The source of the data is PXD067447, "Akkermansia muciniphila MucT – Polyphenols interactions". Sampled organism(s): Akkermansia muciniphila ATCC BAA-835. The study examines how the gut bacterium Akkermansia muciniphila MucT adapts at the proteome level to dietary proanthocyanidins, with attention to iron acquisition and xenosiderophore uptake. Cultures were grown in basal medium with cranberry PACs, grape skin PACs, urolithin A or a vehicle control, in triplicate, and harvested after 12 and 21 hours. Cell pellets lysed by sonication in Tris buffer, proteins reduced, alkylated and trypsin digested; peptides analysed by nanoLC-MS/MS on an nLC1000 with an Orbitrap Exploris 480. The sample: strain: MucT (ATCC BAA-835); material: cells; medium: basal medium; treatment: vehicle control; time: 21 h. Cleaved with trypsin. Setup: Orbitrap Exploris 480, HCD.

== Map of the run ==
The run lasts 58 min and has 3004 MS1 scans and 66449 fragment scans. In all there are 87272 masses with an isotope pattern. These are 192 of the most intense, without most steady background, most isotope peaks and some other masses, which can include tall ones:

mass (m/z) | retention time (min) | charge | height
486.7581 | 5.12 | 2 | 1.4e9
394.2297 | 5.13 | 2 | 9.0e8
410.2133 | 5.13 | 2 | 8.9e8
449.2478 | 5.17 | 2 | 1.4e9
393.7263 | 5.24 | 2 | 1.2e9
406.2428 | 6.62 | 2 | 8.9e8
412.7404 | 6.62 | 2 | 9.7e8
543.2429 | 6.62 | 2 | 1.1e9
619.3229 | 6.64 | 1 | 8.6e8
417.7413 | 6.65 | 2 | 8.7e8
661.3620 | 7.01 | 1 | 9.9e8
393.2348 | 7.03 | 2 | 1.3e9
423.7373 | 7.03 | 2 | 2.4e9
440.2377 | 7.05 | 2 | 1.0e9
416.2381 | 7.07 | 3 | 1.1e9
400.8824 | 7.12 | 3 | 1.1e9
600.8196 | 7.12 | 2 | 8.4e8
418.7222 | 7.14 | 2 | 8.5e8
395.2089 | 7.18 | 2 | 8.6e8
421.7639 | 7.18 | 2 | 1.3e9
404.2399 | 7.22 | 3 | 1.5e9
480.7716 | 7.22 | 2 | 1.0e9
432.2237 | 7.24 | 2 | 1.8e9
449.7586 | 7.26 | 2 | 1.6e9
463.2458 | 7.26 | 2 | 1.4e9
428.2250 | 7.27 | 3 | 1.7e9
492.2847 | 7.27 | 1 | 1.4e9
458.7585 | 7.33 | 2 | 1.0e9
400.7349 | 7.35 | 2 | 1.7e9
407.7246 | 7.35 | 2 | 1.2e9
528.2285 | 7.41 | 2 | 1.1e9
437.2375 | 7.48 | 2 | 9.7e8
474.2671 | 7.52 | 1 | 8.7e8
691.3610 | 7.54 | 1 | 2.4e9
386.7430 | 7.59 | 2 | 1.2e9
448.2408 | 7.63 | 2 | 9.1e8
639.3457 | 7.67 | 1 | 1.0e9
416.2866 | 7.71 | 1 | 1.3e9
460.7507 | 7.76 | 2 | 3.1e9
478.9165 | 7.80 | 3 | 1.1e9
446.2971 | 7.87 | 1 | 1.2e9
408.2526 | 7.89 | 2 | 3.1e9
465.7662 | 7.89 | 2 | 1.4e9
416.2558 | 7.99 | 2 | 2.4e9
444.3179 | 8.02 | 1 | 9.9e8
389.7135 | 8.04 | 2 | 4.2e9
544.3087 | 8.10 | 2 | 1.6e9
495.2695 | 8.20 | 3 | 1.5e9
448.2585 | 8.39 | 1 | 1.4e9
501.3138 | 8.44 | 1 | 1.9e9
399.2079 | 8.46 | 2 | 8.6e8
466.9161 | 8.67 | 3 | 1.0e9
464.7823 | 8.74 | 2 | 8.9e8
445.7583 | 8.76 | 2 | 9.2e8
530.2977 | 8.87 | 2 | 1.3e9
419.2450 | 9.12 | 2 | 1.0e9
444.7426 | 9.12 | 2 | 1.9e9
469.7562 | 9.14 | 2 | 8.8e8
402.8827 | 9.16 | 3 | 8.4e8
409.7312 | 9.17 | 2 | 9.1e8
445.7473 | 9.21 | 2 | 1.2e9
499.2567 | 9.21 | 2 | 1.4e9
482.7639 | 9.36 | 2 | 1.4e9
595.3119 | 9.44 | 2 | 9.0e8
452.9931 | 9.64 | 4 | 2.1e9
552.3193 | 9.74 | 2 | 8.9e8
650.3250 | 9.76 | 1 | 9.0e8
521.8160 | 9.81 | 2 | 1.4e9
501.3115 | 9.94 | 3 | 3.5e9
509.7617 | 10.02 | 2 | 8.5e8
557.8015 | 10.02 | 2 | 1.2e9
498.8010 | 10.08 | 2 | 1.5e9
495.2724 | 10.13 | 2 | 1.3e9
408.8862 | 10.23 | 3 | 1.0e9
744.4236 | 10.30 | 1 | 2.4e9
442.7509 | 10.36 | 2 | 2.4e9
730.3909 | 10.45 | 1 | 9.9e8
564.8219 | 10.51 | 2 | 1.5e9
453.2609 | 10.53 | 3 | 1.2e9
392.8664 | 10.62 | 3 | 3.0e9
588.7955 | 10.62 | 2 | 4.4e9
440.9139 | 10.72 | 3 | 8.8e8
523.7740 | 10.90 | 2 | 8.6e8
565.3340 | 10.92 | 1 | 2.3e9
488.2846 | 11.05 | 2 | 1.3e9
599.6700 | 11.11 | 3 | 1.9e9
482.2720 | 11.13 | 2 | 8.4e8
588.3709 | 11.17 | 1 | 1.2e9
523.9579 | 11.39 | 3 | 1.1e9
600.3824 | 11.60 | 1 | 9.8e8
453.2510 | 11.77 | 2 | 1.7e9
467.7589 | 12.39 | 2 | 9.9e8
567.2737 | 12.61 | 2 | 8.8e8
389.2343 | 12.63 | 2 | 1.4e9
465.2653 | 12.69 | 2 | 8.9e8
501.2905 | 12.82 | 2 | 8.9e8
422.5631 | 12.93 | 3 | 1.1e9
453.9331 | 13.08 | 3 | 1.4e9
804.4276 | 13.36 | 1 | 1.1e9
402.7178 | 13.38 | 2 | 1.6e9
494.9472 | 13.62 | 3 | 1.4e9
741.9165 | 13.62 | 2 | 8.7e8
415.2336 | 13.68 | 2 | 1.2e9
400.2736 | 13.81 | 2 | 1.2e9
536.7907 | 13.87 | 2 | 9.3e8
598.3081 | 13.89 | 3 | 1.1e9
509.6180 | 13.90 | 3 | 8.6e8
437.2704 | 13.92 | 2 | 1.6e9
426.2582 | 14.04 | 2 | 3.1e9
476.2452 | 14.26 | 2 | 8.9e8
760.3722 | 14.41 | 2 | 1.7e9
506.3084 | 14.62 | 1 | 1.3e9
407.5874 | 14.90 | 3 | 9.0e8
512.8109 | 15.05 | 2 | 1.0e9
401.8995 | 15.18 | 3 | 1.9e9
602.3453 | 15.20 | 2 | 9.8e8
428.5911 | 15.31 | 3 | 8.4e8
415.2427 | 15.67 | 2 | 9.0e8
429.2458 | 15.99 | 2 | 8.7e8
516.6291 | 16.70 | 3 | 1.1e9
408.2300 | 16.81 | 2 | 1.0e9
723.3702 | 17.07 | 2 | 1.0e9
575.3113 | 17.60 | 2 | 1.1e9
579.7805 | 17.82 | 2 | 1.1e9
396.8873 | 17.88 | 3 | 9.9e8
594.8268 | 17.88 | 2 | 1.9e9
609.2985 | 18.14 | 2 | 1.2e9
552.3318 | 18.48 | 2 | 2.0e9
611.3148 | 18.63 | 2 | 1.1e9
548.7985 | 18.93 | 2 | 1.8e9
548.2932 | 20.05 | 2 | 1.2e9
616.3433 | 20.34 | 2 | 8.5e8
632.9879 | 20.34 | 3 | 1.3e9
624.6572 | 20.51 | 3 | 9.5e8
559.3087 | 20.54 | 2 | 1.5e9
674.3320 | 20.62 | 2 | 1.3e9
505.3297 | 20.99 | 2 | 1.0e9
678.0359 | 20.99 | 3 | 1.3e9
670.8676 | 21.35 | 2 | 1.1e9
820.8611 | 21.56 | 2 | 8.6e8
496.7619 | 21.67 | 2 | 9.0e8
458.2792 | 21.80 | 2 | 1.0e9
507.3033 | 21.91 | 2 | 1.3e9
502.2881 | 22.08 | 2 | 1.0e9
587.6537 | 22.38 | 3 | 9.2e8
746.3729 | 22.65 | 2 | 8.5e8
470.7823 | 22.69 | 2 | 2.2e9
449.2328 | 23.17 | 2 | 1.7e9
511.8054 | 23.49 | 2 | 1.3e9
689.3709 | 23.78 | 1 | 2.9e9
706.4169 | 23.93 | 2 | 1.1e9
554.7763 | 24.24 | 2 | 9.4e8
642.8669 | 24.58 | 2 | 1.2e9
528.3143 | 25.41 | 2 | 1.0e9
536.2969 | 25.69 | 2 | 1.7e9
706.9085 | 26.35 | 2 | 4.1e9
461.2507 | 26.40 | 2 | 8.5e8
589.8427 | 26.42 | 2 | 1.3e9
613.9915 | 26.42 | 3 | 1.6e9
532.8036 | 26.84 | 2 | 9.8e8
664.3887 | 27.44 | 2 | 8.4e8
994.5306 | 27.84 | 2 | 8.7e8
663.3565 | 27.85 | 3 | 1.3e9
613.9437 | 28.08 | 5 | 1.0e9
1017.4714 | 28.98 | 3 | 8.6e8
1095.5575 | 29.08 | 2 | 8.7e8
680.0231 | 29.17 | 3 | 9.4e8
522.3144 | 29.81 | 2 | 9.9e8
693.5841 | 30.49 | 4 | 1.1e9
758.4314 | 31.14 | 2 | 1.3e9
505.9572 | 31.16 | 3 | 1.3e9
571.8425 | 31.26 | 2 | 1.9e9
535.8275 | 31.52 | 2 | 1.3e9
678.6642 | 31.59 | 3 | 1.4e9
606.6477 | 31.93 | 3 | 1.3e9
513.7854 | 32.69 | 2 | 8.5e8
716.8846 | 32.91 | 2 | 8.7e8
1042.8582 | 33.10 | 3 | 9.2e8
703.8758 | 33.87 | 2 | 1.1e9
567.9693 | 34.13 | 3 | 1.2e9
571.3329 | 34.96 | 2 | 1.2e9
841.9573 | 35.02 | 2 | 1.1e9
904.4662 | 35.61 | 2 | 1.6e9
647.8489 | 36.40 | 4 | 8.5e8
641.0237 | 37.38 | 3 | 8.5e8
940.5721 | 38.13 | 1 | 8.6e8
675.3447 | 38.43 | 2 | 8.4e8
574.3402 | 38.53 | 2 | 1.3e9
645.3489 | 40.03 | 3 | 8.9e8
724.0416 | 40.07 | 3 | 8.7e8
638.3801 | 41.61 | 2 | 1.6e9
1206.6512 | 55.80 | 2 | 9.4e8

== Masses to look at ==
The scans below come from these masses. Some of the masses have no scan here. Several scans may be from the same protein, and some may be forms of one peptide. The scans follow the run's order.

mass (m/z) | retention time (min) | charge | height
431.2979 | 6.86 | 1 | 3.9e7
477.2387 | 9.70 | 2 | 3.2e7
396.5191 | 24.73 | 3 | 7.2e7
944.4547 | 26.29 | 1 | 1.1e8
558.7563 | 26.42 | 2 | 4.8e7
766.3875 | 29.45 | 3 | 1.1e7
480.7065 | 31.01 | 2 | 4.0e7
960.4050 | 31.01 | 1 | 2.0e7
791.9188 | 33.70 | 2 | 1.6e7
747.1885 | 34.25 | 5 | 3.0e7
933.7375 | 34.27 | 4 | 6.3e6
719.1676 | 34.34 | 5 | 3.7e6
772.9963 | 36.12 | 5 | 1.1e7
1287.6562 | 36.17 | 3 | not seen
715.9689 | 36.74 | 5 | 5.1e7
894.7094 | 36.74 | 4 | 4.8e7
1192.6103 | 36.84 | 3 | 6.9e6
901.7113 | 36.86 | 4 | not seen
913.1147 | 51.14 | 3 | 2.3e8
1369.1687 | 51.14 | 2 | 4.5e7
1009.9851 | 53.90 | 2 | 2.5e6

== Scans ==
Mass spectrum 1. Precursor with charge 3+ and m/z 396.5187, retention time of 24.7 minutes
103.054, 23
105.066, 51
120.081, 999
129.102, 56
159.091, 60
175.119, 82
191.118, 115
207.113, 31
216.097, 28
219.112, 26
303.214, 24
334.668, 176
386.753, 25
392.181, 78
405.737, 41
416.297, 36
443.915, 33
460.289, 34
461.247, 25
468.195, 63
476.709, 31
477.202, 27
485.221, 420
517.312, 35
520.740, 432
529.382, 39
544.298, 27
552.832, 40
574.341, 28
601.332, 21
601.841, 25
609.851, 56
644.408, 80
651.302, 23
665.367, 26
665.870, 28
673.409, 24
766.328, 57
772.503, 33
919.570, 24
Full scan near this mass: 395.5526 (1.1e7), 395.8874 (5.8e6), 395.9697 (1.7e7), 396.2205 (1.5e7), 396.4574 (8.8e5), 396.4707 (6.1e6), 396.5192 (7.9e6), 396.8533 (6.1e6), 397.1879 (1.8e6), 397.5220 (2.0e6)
Interpreted peaks: 120.081 (imm(F)) | 159.091 (imm(W)) | 175.119 (y1) | 191.118 (a2) | 219.112 (b2) | 334.668 (y4 2+) | 392.181 (y5 2+) | 476.709 (y6-NH3 2+) | 485.221 (y6 2+) | 520.740 (y7 2+) | 651.302 (y4-NH3) | 766.328 (y5-NH3)
Call: FAWDC(+71.04)YRR
Match confidence: 0.70
Close rivals: other (0.30)
Source protein: Pyruvate, phosphate dikinase (Amuc_1974, B2UNS1), if the peptide is right

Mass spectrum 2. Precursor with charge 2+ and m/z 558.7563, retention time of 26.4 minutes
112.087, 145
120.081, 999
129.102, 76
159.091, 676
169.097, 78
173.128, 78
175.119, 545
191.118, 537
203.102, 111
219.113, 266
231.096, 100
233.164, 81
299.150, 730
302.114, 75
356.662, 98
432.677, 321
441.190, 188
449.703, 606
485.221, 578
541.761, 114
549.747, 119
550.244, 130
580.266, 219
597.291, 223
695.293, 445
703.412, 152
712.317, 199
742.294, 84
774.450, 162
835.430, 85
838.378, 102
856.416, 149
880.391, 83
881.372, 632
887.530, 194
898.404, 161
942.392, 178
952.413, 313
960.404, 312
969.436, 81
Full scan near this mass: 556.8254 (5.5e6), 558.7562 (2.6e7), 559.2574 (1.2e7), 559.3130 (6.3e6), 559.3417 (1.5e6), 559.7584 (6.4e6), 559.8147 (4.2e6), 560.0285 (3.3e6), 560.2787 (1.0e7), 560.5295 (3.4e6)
Interpreted peaks: 112.087 (imm(R-NH3)) | 120.081 (imm(F)) | 159.091 (imm(W)) | 175.119 (y1) | 191.118 (a2) | 219.113 (b2) | 299.150 (y4 2+) | 302.114 (internal WD) | 356.662 (y5 2+) | 441.190 (y6-NH3 2+) | 449.703 (y6 2+) | 485.221 (y7 2+) | 549.747 (precursor-H2O 2+) | 550.244 (precursor-NH3 2+) | 580.266 (y4-NH3) | 597.291 (y4) | 695.293 (y5-NH3) | 712.317 (y5) | 880.391 (y6-H2O) | 881.372 (y6-NH3) | 898.404 (y6) | 942.392 (b7) | 952.413 (y7-NH3) | 969.436 (y7)
Call: FAWDCYRR
Match confidence: 0.99
Close rivals: none found
Source protein: Pyruvate, phosphate dikinase (Amuc_1974, B2UNS1)

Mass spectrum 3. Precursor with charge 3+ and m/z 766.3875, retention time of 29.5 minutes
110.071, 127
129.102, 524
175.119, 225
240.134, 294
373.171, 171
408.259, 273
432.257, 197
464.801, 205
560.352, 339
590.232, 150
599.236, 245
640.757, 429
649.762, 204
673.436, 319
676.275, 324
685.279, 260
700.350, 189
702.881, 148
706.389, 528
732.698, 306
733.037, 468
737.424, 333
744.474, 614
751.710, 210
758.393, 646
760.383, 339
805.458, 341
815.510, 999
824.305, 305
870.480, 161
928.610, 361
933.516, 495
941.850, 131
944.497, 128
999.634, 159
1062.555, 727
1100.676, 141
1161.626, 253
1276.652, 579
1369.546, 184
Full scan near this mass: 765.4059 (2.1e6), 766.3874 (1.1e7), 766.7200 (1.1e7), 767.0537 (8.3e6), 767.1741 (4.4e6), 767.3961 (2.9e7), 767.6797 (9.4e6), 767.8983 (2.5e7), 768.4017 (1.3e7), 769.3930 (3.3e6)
Interpreted peaks: 110.071 (imm(H)) | 175.119 (y1) | 408.259 (y7 2+) | 432.257 (y3) | 464.801 (y8 2+) | 560.352 (y4) | 590.232 (b10-H2O 2+) | 599.236 (b10 2+) | 640.757 (b11-H2O 2+) | 649.762 (b11 2+) | 673.436 (y5) | 676.275 (b12-H2O 2+) | 685.279 (b12 2+) | 700.350 (y18 3+) | 732.698 (y19 3+) | 733.037 (y19 3+ 13C) | 737.424 (y13 2+) | 744.474 (y6) | 760.383 (precursor-H2O 3+) | 815.510 (y7) | 824.305 (b7) | 870.480 (y15 2+) | 999.634 (y9) | 1100.676 (y10) | 1369.546 (b12)
Call: TPDEDHEPFETAIAAIKKER
Match confidence: 0.99
Close rivals: none found
Source protein: Pyruvate, phosphate dikinase (Amuc_1974, B2UNS1)

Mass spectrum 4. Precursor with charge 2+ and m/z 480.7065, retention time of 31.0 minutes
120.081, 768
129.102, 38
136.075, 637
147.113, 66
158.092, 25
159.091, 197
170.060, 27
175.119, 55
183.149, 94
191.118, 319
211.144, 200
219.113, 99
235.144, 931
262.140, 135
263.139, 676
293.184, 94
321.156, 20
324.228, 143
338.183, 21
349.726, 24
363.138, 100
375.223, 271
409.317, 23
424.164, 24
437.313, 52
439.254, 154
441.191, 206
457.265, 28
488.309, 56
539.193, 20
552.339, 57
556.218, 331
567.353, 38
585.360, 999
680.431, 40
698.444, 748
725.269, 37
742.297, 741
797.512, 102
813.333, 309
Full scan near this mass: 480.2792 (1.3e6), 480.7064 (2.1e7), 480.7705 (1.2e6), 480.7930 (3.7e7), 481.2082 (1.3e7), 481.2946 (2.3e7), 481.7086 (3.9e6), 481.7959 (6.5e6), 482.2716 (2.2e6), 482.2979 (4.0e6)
Against scan 2, this peptide measures about 156.10 Da lighter. Shared peaks include scan 2's b2 and y1. Moved by the same mass: scan 2's y4 to 441.191 (y3 here), y5 to 556.218 (y4 here), y6 to 742.297 (y5 here), y7 to 813.333 (y6 here).
Interpreted peaks: 120.081 (imm(F)) | 136.075 (imm(Y)) | 158.092 (y1-NH3) | 159.091 (imm(W)) | 175.119 (y1) | 191.118 (a2) | 219.113 (b2) | 321.156 (y2-NH3) | 338.183 (y2) | 363.138 (y5-NH3 2+) | 424.164 (y3-NH3) | 441.191 (y3) | 539.193 (y4-NH3) | 556.218 (y4) | 725.269 (y5-NH3) | 742.297 (y5) | 813.333 (y6)
Call: FAWDCYR
Match confidence: 0.99
Close rivals: none found
Source protein: Pyruvate, phosphate dikinase (Amuc_1974, B2UNS1)
Probable second peptide in the scan: YVIPIIDK (2+, m/z 480.79): 147.113 (y1) | 262.140 (y2) | 263.139 (b2) | 375.223 (y3) | 488.309 (y4) | 585.360 (y5) | 698.444 (y6) | 797.512 (y7)

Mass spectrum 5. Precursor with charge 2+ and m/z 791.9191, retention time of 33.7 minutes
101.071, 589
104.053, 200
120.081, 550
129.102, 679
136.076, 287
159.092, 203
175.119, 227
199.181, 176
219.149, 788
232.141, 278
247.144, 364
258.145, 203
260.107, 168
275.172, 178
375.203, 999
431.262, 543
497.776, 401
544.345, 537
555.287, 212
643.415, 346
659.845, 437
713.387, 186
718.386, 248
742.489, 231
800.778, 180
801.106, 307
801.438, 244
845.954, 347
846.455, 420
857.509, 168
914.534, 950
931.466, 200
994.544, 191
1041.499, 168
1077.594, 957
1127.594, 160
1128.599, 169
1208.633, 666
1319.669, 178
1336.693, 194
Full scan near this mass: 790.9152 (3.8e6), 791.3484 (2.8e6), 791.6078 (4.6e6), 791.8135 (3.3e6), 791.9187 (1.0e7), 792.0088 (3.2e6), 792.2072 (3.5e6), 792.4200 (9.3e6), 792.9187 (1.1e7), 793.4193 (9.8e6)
Interpreted peaks: 101.071 (imm(Q)) | 104.053 (imm(M)) | 120.081 (imm(F)) | 129.102 (y1-H2O) | 136.076 (imm(Y)) | 219.149 (a2) | 247.144 (b2) | 258.145 (y2-NH3) | 260.107 (internal QM) | 275.172 (y2) | 375.203 (b3) | 431.262 (y4) | 544.345 (y5) | 643.415 (y6) | 659.845 (y12-H2O 2+) | 718.386 (y13 2+) | 742.489 (y7) | 857.509 (y8) | 914.534 (y9) | 1077.594 (y10) | 1208.633 (y11) | 1319.669 (y12-NH3) | 1336.693 (y12)
Call: FVQMYGDVVLGVQK
Match confidence: 0.99
Close rivals: none found
Source protein: Pyruvate, phosphate dikinase (Amuc_1974, B2UNS1)

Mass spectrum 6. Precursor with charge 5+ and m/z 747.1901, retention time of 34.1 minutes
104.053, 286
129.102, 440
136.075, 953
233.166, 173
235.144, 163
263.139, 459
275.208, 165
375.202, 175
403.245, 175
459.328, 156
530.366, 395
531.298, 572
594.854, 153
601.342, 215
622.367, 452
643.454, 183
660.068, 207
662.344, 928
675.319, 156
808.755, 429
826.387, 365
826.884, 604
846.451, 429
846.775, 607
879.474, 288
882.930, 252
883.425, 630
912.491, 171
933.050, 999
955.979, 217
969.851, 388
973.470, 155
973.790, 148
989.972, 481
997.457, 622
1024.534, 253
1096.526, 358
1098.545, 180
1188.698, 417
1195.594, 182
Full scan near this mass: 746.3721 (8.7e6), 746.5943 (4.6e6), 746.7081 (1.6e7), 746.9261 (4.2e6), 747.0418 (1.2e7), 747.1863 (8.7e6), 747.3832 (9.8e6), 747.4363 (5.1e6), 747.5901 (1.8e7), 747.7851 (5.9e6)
Interpreted peaks: 104.053 (imm(M)) | 129.102 (y1-H2O) | 136.075 (imm(Y)) | 275.208 (y2) | 375.202 (internal FVQ) | 403.245 (b3) | 459.328 (y4) | 530.366 (y5) | 531.298 (b4) | 594.854 (y11 2+) | 643.454 (y6) | 662.344 (b5) | 808.755 (y22 3+) | 846.451 (y23 3+) | 879.474 (y24 3+) | 912.491 (y25 3+) | 955.979 (y17 2+) | 969.851 (y27 3+) | 997.457 (b8) | 1096.526 (b9) | 1188.698 (y11) | 1195.594 (b10)
Call: RFVQMYGDVVLGVQKTPDEDHEPFETAIAAIKK
Match confidence: 0.90
Close rivals: none found
Source protein: Pyruvate, phosphate dikinase (Amuc_1974, B2UNS1)

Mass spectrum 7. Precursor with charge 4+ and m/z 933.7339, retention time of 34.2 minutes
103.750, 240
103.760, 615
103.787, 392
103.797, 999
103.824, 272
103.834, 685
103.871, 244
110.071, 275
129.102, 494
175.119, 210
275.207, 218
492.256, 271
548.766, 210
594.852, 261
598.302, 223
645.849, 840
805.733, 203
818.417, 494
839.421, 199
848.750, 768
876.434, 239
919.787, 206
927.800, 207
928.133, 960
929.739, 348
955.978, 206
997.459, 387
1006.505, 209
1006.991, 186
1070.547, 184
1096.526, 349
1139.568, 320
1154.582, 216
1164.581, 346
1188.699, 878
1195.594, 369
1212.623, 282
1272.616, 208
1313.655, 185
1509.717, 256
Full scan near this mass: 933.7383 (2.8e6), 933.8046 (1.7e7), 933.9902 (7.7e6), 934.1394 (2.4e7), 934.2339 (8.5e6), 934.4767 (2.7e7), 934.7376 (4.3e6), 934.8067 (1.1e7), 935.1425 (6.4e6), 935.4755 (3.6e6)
The same neutral mass as scan 6, at another charge and at about the same time. Shared peaks include that scan's b8, b9, b10, y2, y11, y11 2+ and y17 2+.
Interpreted peaks: 110.071 (imm(H)) | 129.102 (y1-H2O) | 275.207 (y2) | 548.766 (b9 2+) | 594.852 (y11 2+) | 598.302 (b10 2+) | 805.733 (b21 3+) | 848.750 (b22 3+) | 955.978 (y17 2+) | 997.459 (b8) | 1006.505 (y18 2+) | 1070.547 (y19 2+) | 1096.526 (b9) | 1139.568 (b20 2+) | 1188.699 (y11) | 1195.594 (b10) | 1212.623 (y22 2+) | 1272.616 (b22 2+) | 1509.717 (b26 2+)
Call: RFVQMYGDVVLGVQKTPDEDHEPFETAIAAIKK
Match confidence: 0.90
Close rivals: none found
Source protein: Pyruvate, phosphate dikinase (Amuc_1974, B2UNS1)

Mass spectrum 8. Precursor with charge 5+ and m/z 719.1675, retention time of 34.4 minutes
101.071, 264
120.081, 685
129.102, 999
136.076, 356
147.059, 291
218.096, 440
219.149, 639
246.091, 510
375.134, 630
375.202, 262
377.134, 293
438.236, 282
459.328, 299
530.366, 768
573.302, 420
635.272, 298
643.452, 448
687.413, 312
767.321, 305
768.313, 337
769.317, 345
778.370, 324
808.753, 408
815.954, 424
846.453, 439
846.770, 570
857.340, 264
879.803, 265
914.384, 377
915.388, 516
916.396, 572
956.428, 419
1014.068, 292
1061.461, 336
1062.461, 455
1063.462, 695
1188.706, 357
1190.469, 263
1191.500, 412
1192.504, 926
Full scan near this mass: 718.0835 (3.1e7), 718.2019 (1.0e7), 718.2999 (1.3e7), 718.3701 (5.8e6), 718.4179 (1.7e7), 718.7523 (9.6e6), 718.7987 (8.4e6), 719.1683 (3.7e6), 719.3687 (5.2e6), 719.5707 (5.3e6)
Relative to scan 7, the neutral mass is about 140.11 Da lighter. Recurring here: that scan's y11. Moved by the same mass: that scan's b8 to 857.340 (b7 here), b9 to 956.428 (b8 here).
Interpreted peaks: 101.071 (imm(Q)) | 120.081 (imm(F)) | 129.102 (y1-H2O) | 136.076 (imm(Y)) | 219.149 (a2) | 375.202 (b3) | 459.328 (y4) | 530.366 (y5) | 643.452 (y6) | 808.753 (y22 3+) | 846.453 (y23 3+) | 857.340 (b7) | 956.428 (b8) | 1188.706 (y11)
Call: FVQM(+15.99)YGDVVLGVQKTPDEDHEPFETAIAAIKK
Match confidence: 0.90
Close rivals: none found
Source protein: Pyruvate, phosphate dikinase (Amuc_1974, B2UNS1)

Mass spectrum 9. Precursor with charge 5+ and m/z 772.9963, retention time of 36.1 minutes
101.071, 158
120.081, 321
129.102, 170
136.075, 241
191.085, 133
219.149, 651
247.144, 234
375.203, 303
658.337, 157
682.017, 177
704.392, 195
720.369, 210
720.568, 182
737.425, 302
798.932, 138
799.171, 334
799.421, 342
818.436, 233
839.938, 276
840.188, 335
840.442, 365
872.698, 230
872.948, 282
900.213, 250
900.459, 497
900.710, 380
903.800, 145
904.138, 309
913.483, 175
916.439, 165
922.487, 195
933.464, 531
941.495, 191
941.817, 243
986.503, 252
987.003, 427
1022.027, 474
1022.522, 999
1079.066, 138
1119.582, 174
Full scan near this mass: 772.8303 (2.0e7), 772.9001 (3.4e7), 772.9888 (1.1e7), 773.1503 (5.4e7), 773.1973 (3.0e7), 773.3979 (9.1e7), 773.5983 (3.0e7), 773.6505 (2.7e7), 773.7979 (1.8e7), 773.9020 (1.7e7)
Interpreted peaks: 101.071 (imm(Q)) | 120.081 (imm(F)) | 136.075 (imm(Y)) | 219.149 (a2) | 247.144 (b2) | 375.203 (b3) | 737.425 (y13 2+) | 903.800 (y24 3+) | 904.138 (y24 3+ 13C) | 941.495 (y25 3+)
Call: FVQMYGDVVLGVQKTPDEDHEPFETAIAAIKKER
Match confidence: 0.60
Close rivals: other (0.40)
Source protein: Pyruvate, phosphate dikinase (Amuc_1974, B2UNS1), if the peptide is right

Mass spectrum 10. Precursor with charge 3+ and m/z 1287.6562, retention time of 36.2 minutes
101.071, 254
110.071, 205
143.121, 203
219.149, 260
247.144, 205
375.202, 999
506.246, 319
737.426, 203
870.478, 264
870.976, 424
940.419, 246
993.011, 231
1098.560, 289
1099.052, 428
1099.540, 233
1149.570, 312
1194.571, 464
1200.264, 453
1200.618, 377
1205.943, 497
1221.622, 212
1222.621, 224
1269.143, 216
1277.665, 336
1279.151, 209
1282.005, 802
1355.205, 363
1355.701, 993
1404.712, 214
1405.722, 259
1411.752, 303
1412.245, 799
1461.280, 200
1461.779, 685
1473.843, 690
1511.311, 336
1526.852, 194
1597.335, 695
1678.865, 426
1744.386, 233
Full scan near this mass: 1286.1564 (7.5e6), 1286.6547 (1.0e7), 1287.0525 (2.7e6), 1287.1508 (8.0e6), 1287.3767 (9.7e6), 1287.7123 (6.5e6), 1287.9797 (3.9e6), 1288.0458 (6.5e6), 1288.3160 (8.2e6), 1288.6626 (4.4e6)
Interpreted peaks: 101.071 (imm(Q)) | 110.071 (imm(H)) | 219.149 (a2) | 247.144 (b2) | 375.202 (b3) | 506.246 (b4) | 737.426 (y13 2+) | 870.478 (y15 2+) | 870.976 (y15 2+ 13C) | 940.419 (b8) | 1098.560 (y19 2+) | 1099.052 (y19 2+ 13C) | 1194.571 (b21 2+) | 1282.005 (precursor-NH3 3+) | 1355.205 (y24 2+) | 1355.701 (y24 2+ 13C) | 1411.752 (y25 2+) | 1412.245 (y25 2+ 13C) | 1461.280 (y26 2+) | 1473.843 (y13)
Call: FVQMYGDVVLGVQKTPDEDHEPFETAIAAIKKER
Match confidence: 0.90
Close rivals: none found
Source protein: Pyruvate, phosphate dikinase (Amuc_1974, B2UNS1)

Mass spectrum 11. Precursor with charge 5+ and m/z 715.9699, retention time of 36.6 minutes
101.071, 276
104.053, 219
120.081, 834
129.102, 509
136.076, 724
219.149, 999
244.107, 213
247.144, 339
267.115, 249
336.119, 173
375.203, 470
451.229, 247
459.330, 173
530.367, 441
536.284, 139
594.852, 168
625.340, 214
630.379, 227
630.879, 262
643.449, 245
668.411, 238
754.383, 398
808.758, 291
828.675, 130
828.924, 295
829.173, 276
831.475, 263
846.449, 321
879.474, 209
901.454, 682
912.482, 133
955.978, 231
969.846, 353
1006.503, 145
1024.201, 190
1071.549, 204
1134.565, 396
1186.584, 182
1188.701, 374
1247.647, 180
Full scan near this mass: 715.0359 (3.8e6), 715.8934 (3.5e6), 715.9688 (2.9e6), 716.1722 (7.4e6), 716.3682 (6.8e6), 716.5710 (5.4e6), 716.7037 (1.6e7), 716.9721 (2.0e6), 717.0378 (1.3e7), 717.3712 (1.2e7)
Against scan 8, the neutral mass is about 15.99 Da lighter. Shared peaks include that scan's b3, y4, y5, y6, y11, y22 3+ and y23 3+.
Interpreted peaks: 101.071 (imm(Q)) | 104.053 (imm(M)) | 120.081 (imm(F)) | 129.102 (y1-H2O) | 136.076 (imm(Y)) | 219.149 (a2) | 247.144 (b2) | 336.119 (internal YGD) | 375.203 (b3) | 459.330 (y4) | 530.367 (y5) | 594.852 (y11 2+) | 643.449 (y6) | 808.758 (y22 3+) | 846.449 (y23 3+) | 879.474 (y24 3+) | 912.482 (y25 3+) | 955.978 (y17 2+) | 969.846 (y27 3+) | 1006.503 (y18 2+) | 1024.201 (y28 3+) | 1134.565 (y20 2+) | 1188.701 (y11)
Call: FVQMYGDVVLGVQKTPDEDHEPFETAIAAIKK
Match confidence: 0.90
Close rivals: none found
Source protein: Pyruvate, phosphate dikinase (Amuc_1974, B2UNS1)
Probable second peptide in the scan: KAQAVGLYMDGLFEEAHLR (3+, m/z 716.70): 625.340 (y5) | 668.411 (b7) | 754.383 (y6) | 831.475 (b8) | 901.454 (y7) | 1186.584 (y10) | 1247.647 (b12)

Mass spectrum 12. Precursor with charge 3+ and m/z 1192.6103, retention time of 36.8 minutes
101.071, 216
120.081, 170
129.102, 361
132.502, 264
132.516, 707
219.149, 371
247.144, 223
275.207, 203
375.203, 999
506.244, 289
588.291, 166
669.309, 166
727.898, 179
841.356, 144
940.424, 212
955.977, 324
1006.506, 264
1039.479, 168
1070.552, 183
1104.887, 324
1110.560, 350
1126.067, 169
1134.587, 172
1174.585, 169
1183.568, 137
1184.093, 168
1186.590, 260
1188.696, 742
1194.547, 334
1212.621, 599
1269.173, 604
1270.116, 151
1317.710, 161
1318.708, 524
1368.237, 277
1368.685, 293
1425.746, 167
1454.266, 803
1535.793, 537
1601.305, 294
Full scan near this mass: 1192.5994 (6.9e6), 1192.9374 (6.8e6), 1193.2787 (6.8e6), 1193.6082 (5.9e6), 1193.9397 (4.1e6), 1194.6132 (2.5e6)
The same neutral mass as scan 11, at another charge and at about the same time. Shared peaks include scan 11's b2, b3, y11, y17 2+, y18 2+ and y20 2+.
Interpreted peaks: 101.071 (imm(Q)) | 120.081 (imm(F)) | 129.102 (y1-H2O) | 219.149 (a2) | 247.144 (b2) | 275.207 (y2) | 375.203 (b3) | 506.244 (b4) | 669.309 (b5) | 727.898 (y13 2+) | 841.356 (b7) | 940.424 (b8) | 955.977 (y17 2+) | 1006.506 (y18 2+) | 1039.479 (b9) | 1070.552 (y19 2+) | 1110.560 (y30 3+) | 1126.067 (y20-NH3 2+) | 1134.587 (y20 2+) | 1186.590 (precursor-H2O 3+) | 1188.696 (y11) | 1194.547 (b21 2+) | 1212.621 (y22 2+) | 1269.173 (y23 2+) | 1318.708 (y24 2+) | 1368.237 (y25 2+) | 1425.746 (y26 2+) | 1454.266 (y27 2+) | 1535.793 (y28 2+) | 1601.305 (y29 2+)
Call: FVQMYGDVVLGVQKTPDEDHEPFETAIAAIKK
Match confidence: 0.99
Close rivals: none found
Source protein: Pyruvate, phosphate dikinase (Amuc_1974, B2UNS1)

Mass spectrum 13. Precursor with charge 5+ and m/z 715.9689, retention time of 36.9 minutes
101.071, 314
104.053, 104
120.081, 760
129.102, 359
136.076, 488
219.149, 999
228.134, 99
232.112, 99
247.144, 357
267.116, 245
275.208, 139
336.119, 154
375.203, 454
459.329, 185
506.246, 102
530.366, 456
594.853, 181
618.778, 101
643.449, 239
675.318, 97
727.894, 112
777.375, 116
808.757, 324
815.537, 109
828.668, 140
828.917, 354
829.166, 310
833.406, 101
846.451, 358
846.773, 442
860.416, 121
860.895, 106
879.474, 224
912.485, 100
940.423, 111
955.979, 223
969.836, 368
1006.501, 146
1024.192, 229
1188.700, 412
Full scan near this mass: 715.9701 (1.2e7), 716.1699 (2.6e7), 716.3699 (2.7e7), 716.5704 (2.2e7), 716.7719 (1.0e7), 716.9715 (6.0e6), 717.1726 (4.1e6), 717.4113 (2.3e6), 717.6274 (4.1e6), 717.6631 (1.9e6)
The same neutral mass as scan 12, in a different charge state and at about the same time. Recurring here: scan 12's b2, b3, b4, b8, y2, y11, y17 2+ and y18 2+.
Interpreted peaks: 101.071 (imm(Q)) | 104.053 (imm(M)) | 120.081 (imm(F)) | 129.102 (y1-H2O) | 136.076 (imm(Y)) | 219.149 (a2) | 228.134 (internal VQ) | 247.144 (b2) | 275.208 (y2) | 336.119 (internal YGD) | 375.203 (b3) | 459.329 (y4) | 506.246 (b4) | 530.366 (y5) | 594.853 (y11 2+) | 643.449 (y6) | 808.757 (y22 3+) | 815.537 (y8) | 846.451 (y23 3+) | 879.474 (y24 3+) | 912.485 (y25 3+) | 940.423 (b8) | 955.979 (y17 2+) | 969.836 (y27 3+) | 1006.501 (y18 2+) | 1024.192 (y28 3+) | 1188.700 (y11)
Call: FVQMYGDVVLGVQKTPDEDHEPFETAIAAIKK
Match confidence: 0.99
Close rivals: none found
Source protein: Pyruvate, phosphate dikinase (Amuc_1974, B2UNS1)

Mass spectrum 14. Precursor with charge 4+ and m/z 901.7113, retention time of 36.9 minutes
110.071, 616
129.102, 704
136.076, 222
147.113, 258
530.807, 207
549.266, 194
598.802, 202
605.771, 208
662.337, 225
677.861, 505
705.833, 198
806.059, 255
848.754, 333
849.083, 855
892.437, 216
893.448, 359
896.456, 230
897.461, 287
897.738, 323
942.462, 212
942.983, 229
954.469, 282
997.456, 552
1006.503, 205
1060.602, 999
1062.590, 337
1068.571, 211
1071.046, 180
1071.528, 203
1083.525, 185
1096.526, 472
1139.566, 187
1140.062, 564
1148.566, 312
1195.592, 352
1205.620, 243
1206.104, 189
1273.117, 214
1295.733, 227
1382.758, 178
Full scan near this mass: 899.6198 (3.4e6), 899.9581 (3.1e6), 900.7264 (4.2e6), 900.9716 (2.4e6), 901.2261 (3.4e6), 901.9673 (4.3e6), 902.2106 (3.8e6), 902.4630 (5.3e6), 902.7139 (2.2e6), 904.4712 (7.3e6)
Against scan 7, the neutral mass is about 128.09 Da lighter. Recurring here: scan 7's b8, b9, b10, b20 2+ and b22 3+. Moved by the same mass, divided by the ion's charge: that scan's y2 to 147.113 (y1 here), y11 to 1060.602 (y10 here), y11 2+ to 530.807 (y10 2+ here), y18 2+ to 942.462 (y17 2+ here), y19 2+ to 1006.503 (y18 2+ here).
Interpreted peaks: 110.071 (imm(H)) | 129.102 (y1-H2O) | 136.076 (imm(Y)) | 147.113 (y1) | 530.807 (y10 2+) | 662.337 (b5) | 848.754 (b22 3+) | 849.083 (b22 3+ 13C) | 897.461 (precursor-NH3 4+) | 942.462 (y17 2+) | 997.456 (b8) | 1006.503 (y18 2+) | 1060.602 (y10) | 1096.526 (b9) | 1139.566 (b20 2+) | 1140.062 (y21-NH3 2+) | 1148.566 (y21 2+) | 1195.592 (b10)
Call: RFVQMYGDVVLGVQKTPDEDHEPFETAIAAIK
Match confidence: 0.90
Close rivals: none found
Source protein: Pyruvate, phosphate dikinase (Amuc_1974, B2UNS1)

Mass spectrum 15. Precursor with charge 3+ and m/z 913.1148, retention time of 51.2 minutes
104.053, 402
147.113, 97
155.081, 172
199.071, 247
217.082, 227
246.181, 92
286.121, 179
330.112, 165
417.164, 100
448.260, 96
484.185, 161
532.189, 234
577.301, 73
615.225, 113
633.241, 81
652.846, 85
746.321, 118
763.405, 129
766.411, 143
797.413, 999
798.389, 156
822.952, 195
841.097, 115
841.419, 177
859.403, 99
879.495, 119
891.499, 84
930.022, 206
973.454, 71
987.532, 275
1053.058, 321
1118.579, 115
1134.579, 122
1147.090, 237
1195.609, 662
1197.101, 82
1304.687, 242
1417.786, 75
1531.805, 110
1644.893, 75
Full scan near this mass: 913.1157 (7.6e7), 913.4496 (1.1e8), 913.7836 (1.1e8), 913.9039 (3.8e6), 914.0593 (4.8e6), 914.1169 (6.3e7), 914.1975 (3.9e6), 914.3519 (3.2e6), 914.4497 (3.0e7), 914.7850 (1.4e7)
Interpreted peaks: 104.053 (imm(M)) | 147.113 (y1) | 155.081 (internal PG) | 199.071 (b2-H2O) | 217.082 (b2) | 246.181 (y2) | 286.121 (internal MPG) | 330.112 (b3-H2O) | 417.164 (internal MPGM) | 448.260 (y4) | 484.185 (b5-H2O) | 532.189 (internal PGMMD) | 577.301 (y5) | 615.225 (b6-H2O) | 633.241 (b6) | 652.846 (y12 2+) | 763.405 (y7) | 766.411 (y14 2+) | 797.413 (y22 3+) | 822.952 (y15 2+) | 879.495 (y16 2+) | 891.499 (y8) | 930.022 (y17 2+) | 987.532 (y18 2+) | 1053.058 (y19 2+) | 1118.579 (y20 2+) | 1134.579 (y10) | 1147.090 (y21 2+) | 1195.609 (y22 2+) | 1304.687 (y12) | 1417.786 (y13) | 1531.805 (y14) | 1644.893 (y15)
Call: ESMPGMMDTILNLGLNEKSVEAMVK
Match confidence: 0.99
Close rivals: none found
Source protein: Pyruvate, phosphate dikinase (Amuc_1974, B2UNS1)

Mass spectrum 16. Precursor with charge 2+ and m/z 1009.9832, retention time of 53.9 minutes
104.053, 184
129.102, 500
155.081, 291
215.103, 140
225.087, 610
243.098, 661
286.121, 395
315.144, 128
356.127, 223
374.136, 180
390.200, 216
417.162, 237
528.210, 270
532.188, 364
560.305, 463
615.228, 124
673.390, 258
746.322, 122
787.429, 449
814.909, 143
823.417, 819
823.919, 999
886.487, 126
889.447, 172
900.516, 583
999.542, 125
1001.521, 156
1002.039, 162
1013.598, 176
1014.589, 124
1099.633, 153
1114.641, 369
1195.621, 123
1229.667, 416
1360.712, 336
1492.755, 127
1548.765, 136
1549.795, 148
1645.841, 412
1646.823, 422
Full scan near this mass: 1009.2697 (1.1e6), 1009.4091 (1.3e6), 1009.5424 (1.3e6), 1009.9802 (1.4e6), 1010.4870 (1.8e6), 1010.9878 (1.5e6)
Interpreted peaks: 104.053 (imm(M)) | 129.102 (y1-H2O) | 155.081 (internal PG) | 215.103 (a2) | 225.087 (b2-H2O) | 243.098 (b2) | 286.121 (internal MPG) | 356.127 (b3-H2O) | 374.136 (b3) | 390.200 (y3) | 417.162 (internal MPGM) | 528.210 (b5) | 532.188 (internal PGMMD) | 560.305 (y5) | 673.390 (y6) | 787.429 (y7) | 814.909 (y15-NH3 2+) | 823.417 (y15 2+) | 823.919 (y15 2+ 13C) | 900.516 (y8) | 1013.598 (y9) | 1114.641 (y10) | 1229.667 (y11) | 1360.712 (y12) | 1548.765 (y14) | 1645.841 (y15)
Call: (+26.02)-ESMPGMMDTILNLGLNEK
Match confidence: 0.85
Close rivals: other (0.15)
Source protein: Pyruvate, phosphate dikinase (Amuc_1974, B2UNS1)

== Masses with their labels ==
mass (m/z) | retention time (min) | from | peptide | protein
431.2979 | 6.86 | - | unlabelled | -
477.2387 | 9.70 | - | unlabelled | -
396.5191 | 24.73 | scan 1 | FAWDC(+71.04)YRR (uncertain) | Pyruvate, phosphate dikinase (B2UNS1), if the peptide is right
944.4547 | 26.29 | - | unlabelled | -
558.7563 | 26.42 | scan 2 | FAWDCYRR | Pyruvate, phosphate dikinase (B2UNS1)
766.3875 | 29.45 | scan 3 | TPDEDHEPFETAIAAIKKER | Pyruvate, phosphate dikinase (B2UNS1)
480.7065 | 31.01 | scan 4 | FAWDCYR | Pyruvate, phosphate dikinase (B2UNS1)
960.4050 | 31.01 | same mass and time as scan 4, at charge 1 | FAWDCYR | Pyruvate, phosphate dikinase (B2UNS1)
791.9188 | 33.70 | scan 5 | FVQMYGDVVLGVQK | Pyruvate, phosphate dikinase (B2UNS1)
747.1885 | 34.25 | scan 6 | RFVQMYGDVVLGVQKTPDEDHEPFETAIAAIKK | Pyruvate, phosphate dikinase (B2UNS1)
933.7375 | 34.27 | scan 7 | RFVQMYGDVVLGVQKTPDEDHEPFETAIAAIKK | Pyruvate, phosphate dikinase (B2UNS1)
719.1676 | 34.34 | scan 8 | FVQM(+15.99)YGDVVLGVQKTPDEDHEPFETAIAAIKK | Pyruvate, phosphate dikinase (B2UNS1)
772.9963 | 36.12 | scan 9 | FVQMYGDVVLGVQKTPDEDHEPFETAIAAIKKER (uncertain) | Pyruvate, phosphate dikinase (B2UNS1), if the peptide is right
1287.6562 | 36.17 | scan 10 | FVQMYGDVVLGVQKTPDEDHEPFETAIAAIKKER | Pyruvate, phosphate dikinase (B2UNS1)
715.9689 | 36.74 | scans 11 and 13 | FVQMYGDVVLGVQKTPDEDHEPFETAIAAIKK | Pyruvate, phosphate dikinase (B2UNS1)
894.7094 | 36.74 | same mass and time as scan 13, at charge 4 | FVQMYGDVVLGVQKTPDEDHEPFETAIAAIKK | Pyruvate, phosphate dikinase (B2UNS1)
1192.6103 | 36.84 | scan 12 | FVQMYGDVVLGVQKTPDEDHEPFETAIAAIKK | Pyruvate, phosphate dikinase (B2UNS1)
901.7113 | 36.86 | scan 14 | RFVQMYGDVVLGVQKTPDEDHEPFETAIAAIK | Pyruvate, phosphate dikinase (B2UNS1)
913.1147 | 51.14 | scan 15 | ESMPGMMDTILNLGLNEKSVEAMVK | Pyruvate, phosphate dikinase (B2UNS1)
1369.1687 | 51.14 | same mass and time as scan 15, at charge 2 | ESMPGMMDTILNLGLNEKSVEAMVK | Pyruvate, phosphate dikinase (B2UNS1)
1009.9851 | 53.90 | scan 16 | (+26.02)-ESMPGMMDTILNLGLNEK | Pyruvate, phosphate dikinase (B2UNS1)

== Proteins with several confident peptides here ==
- Scans 2, 3, 4, 5, 6, 7, 8, 10, 11, 12, 13, 14, 15 and 16: 10 peptides of Pyruvate, phosphate dikinase (Amuc_1974, B2UNS1). These scans cover residues 113-137 and 144-185 of its 914 residues. Scans 1 and 9 may belong here too.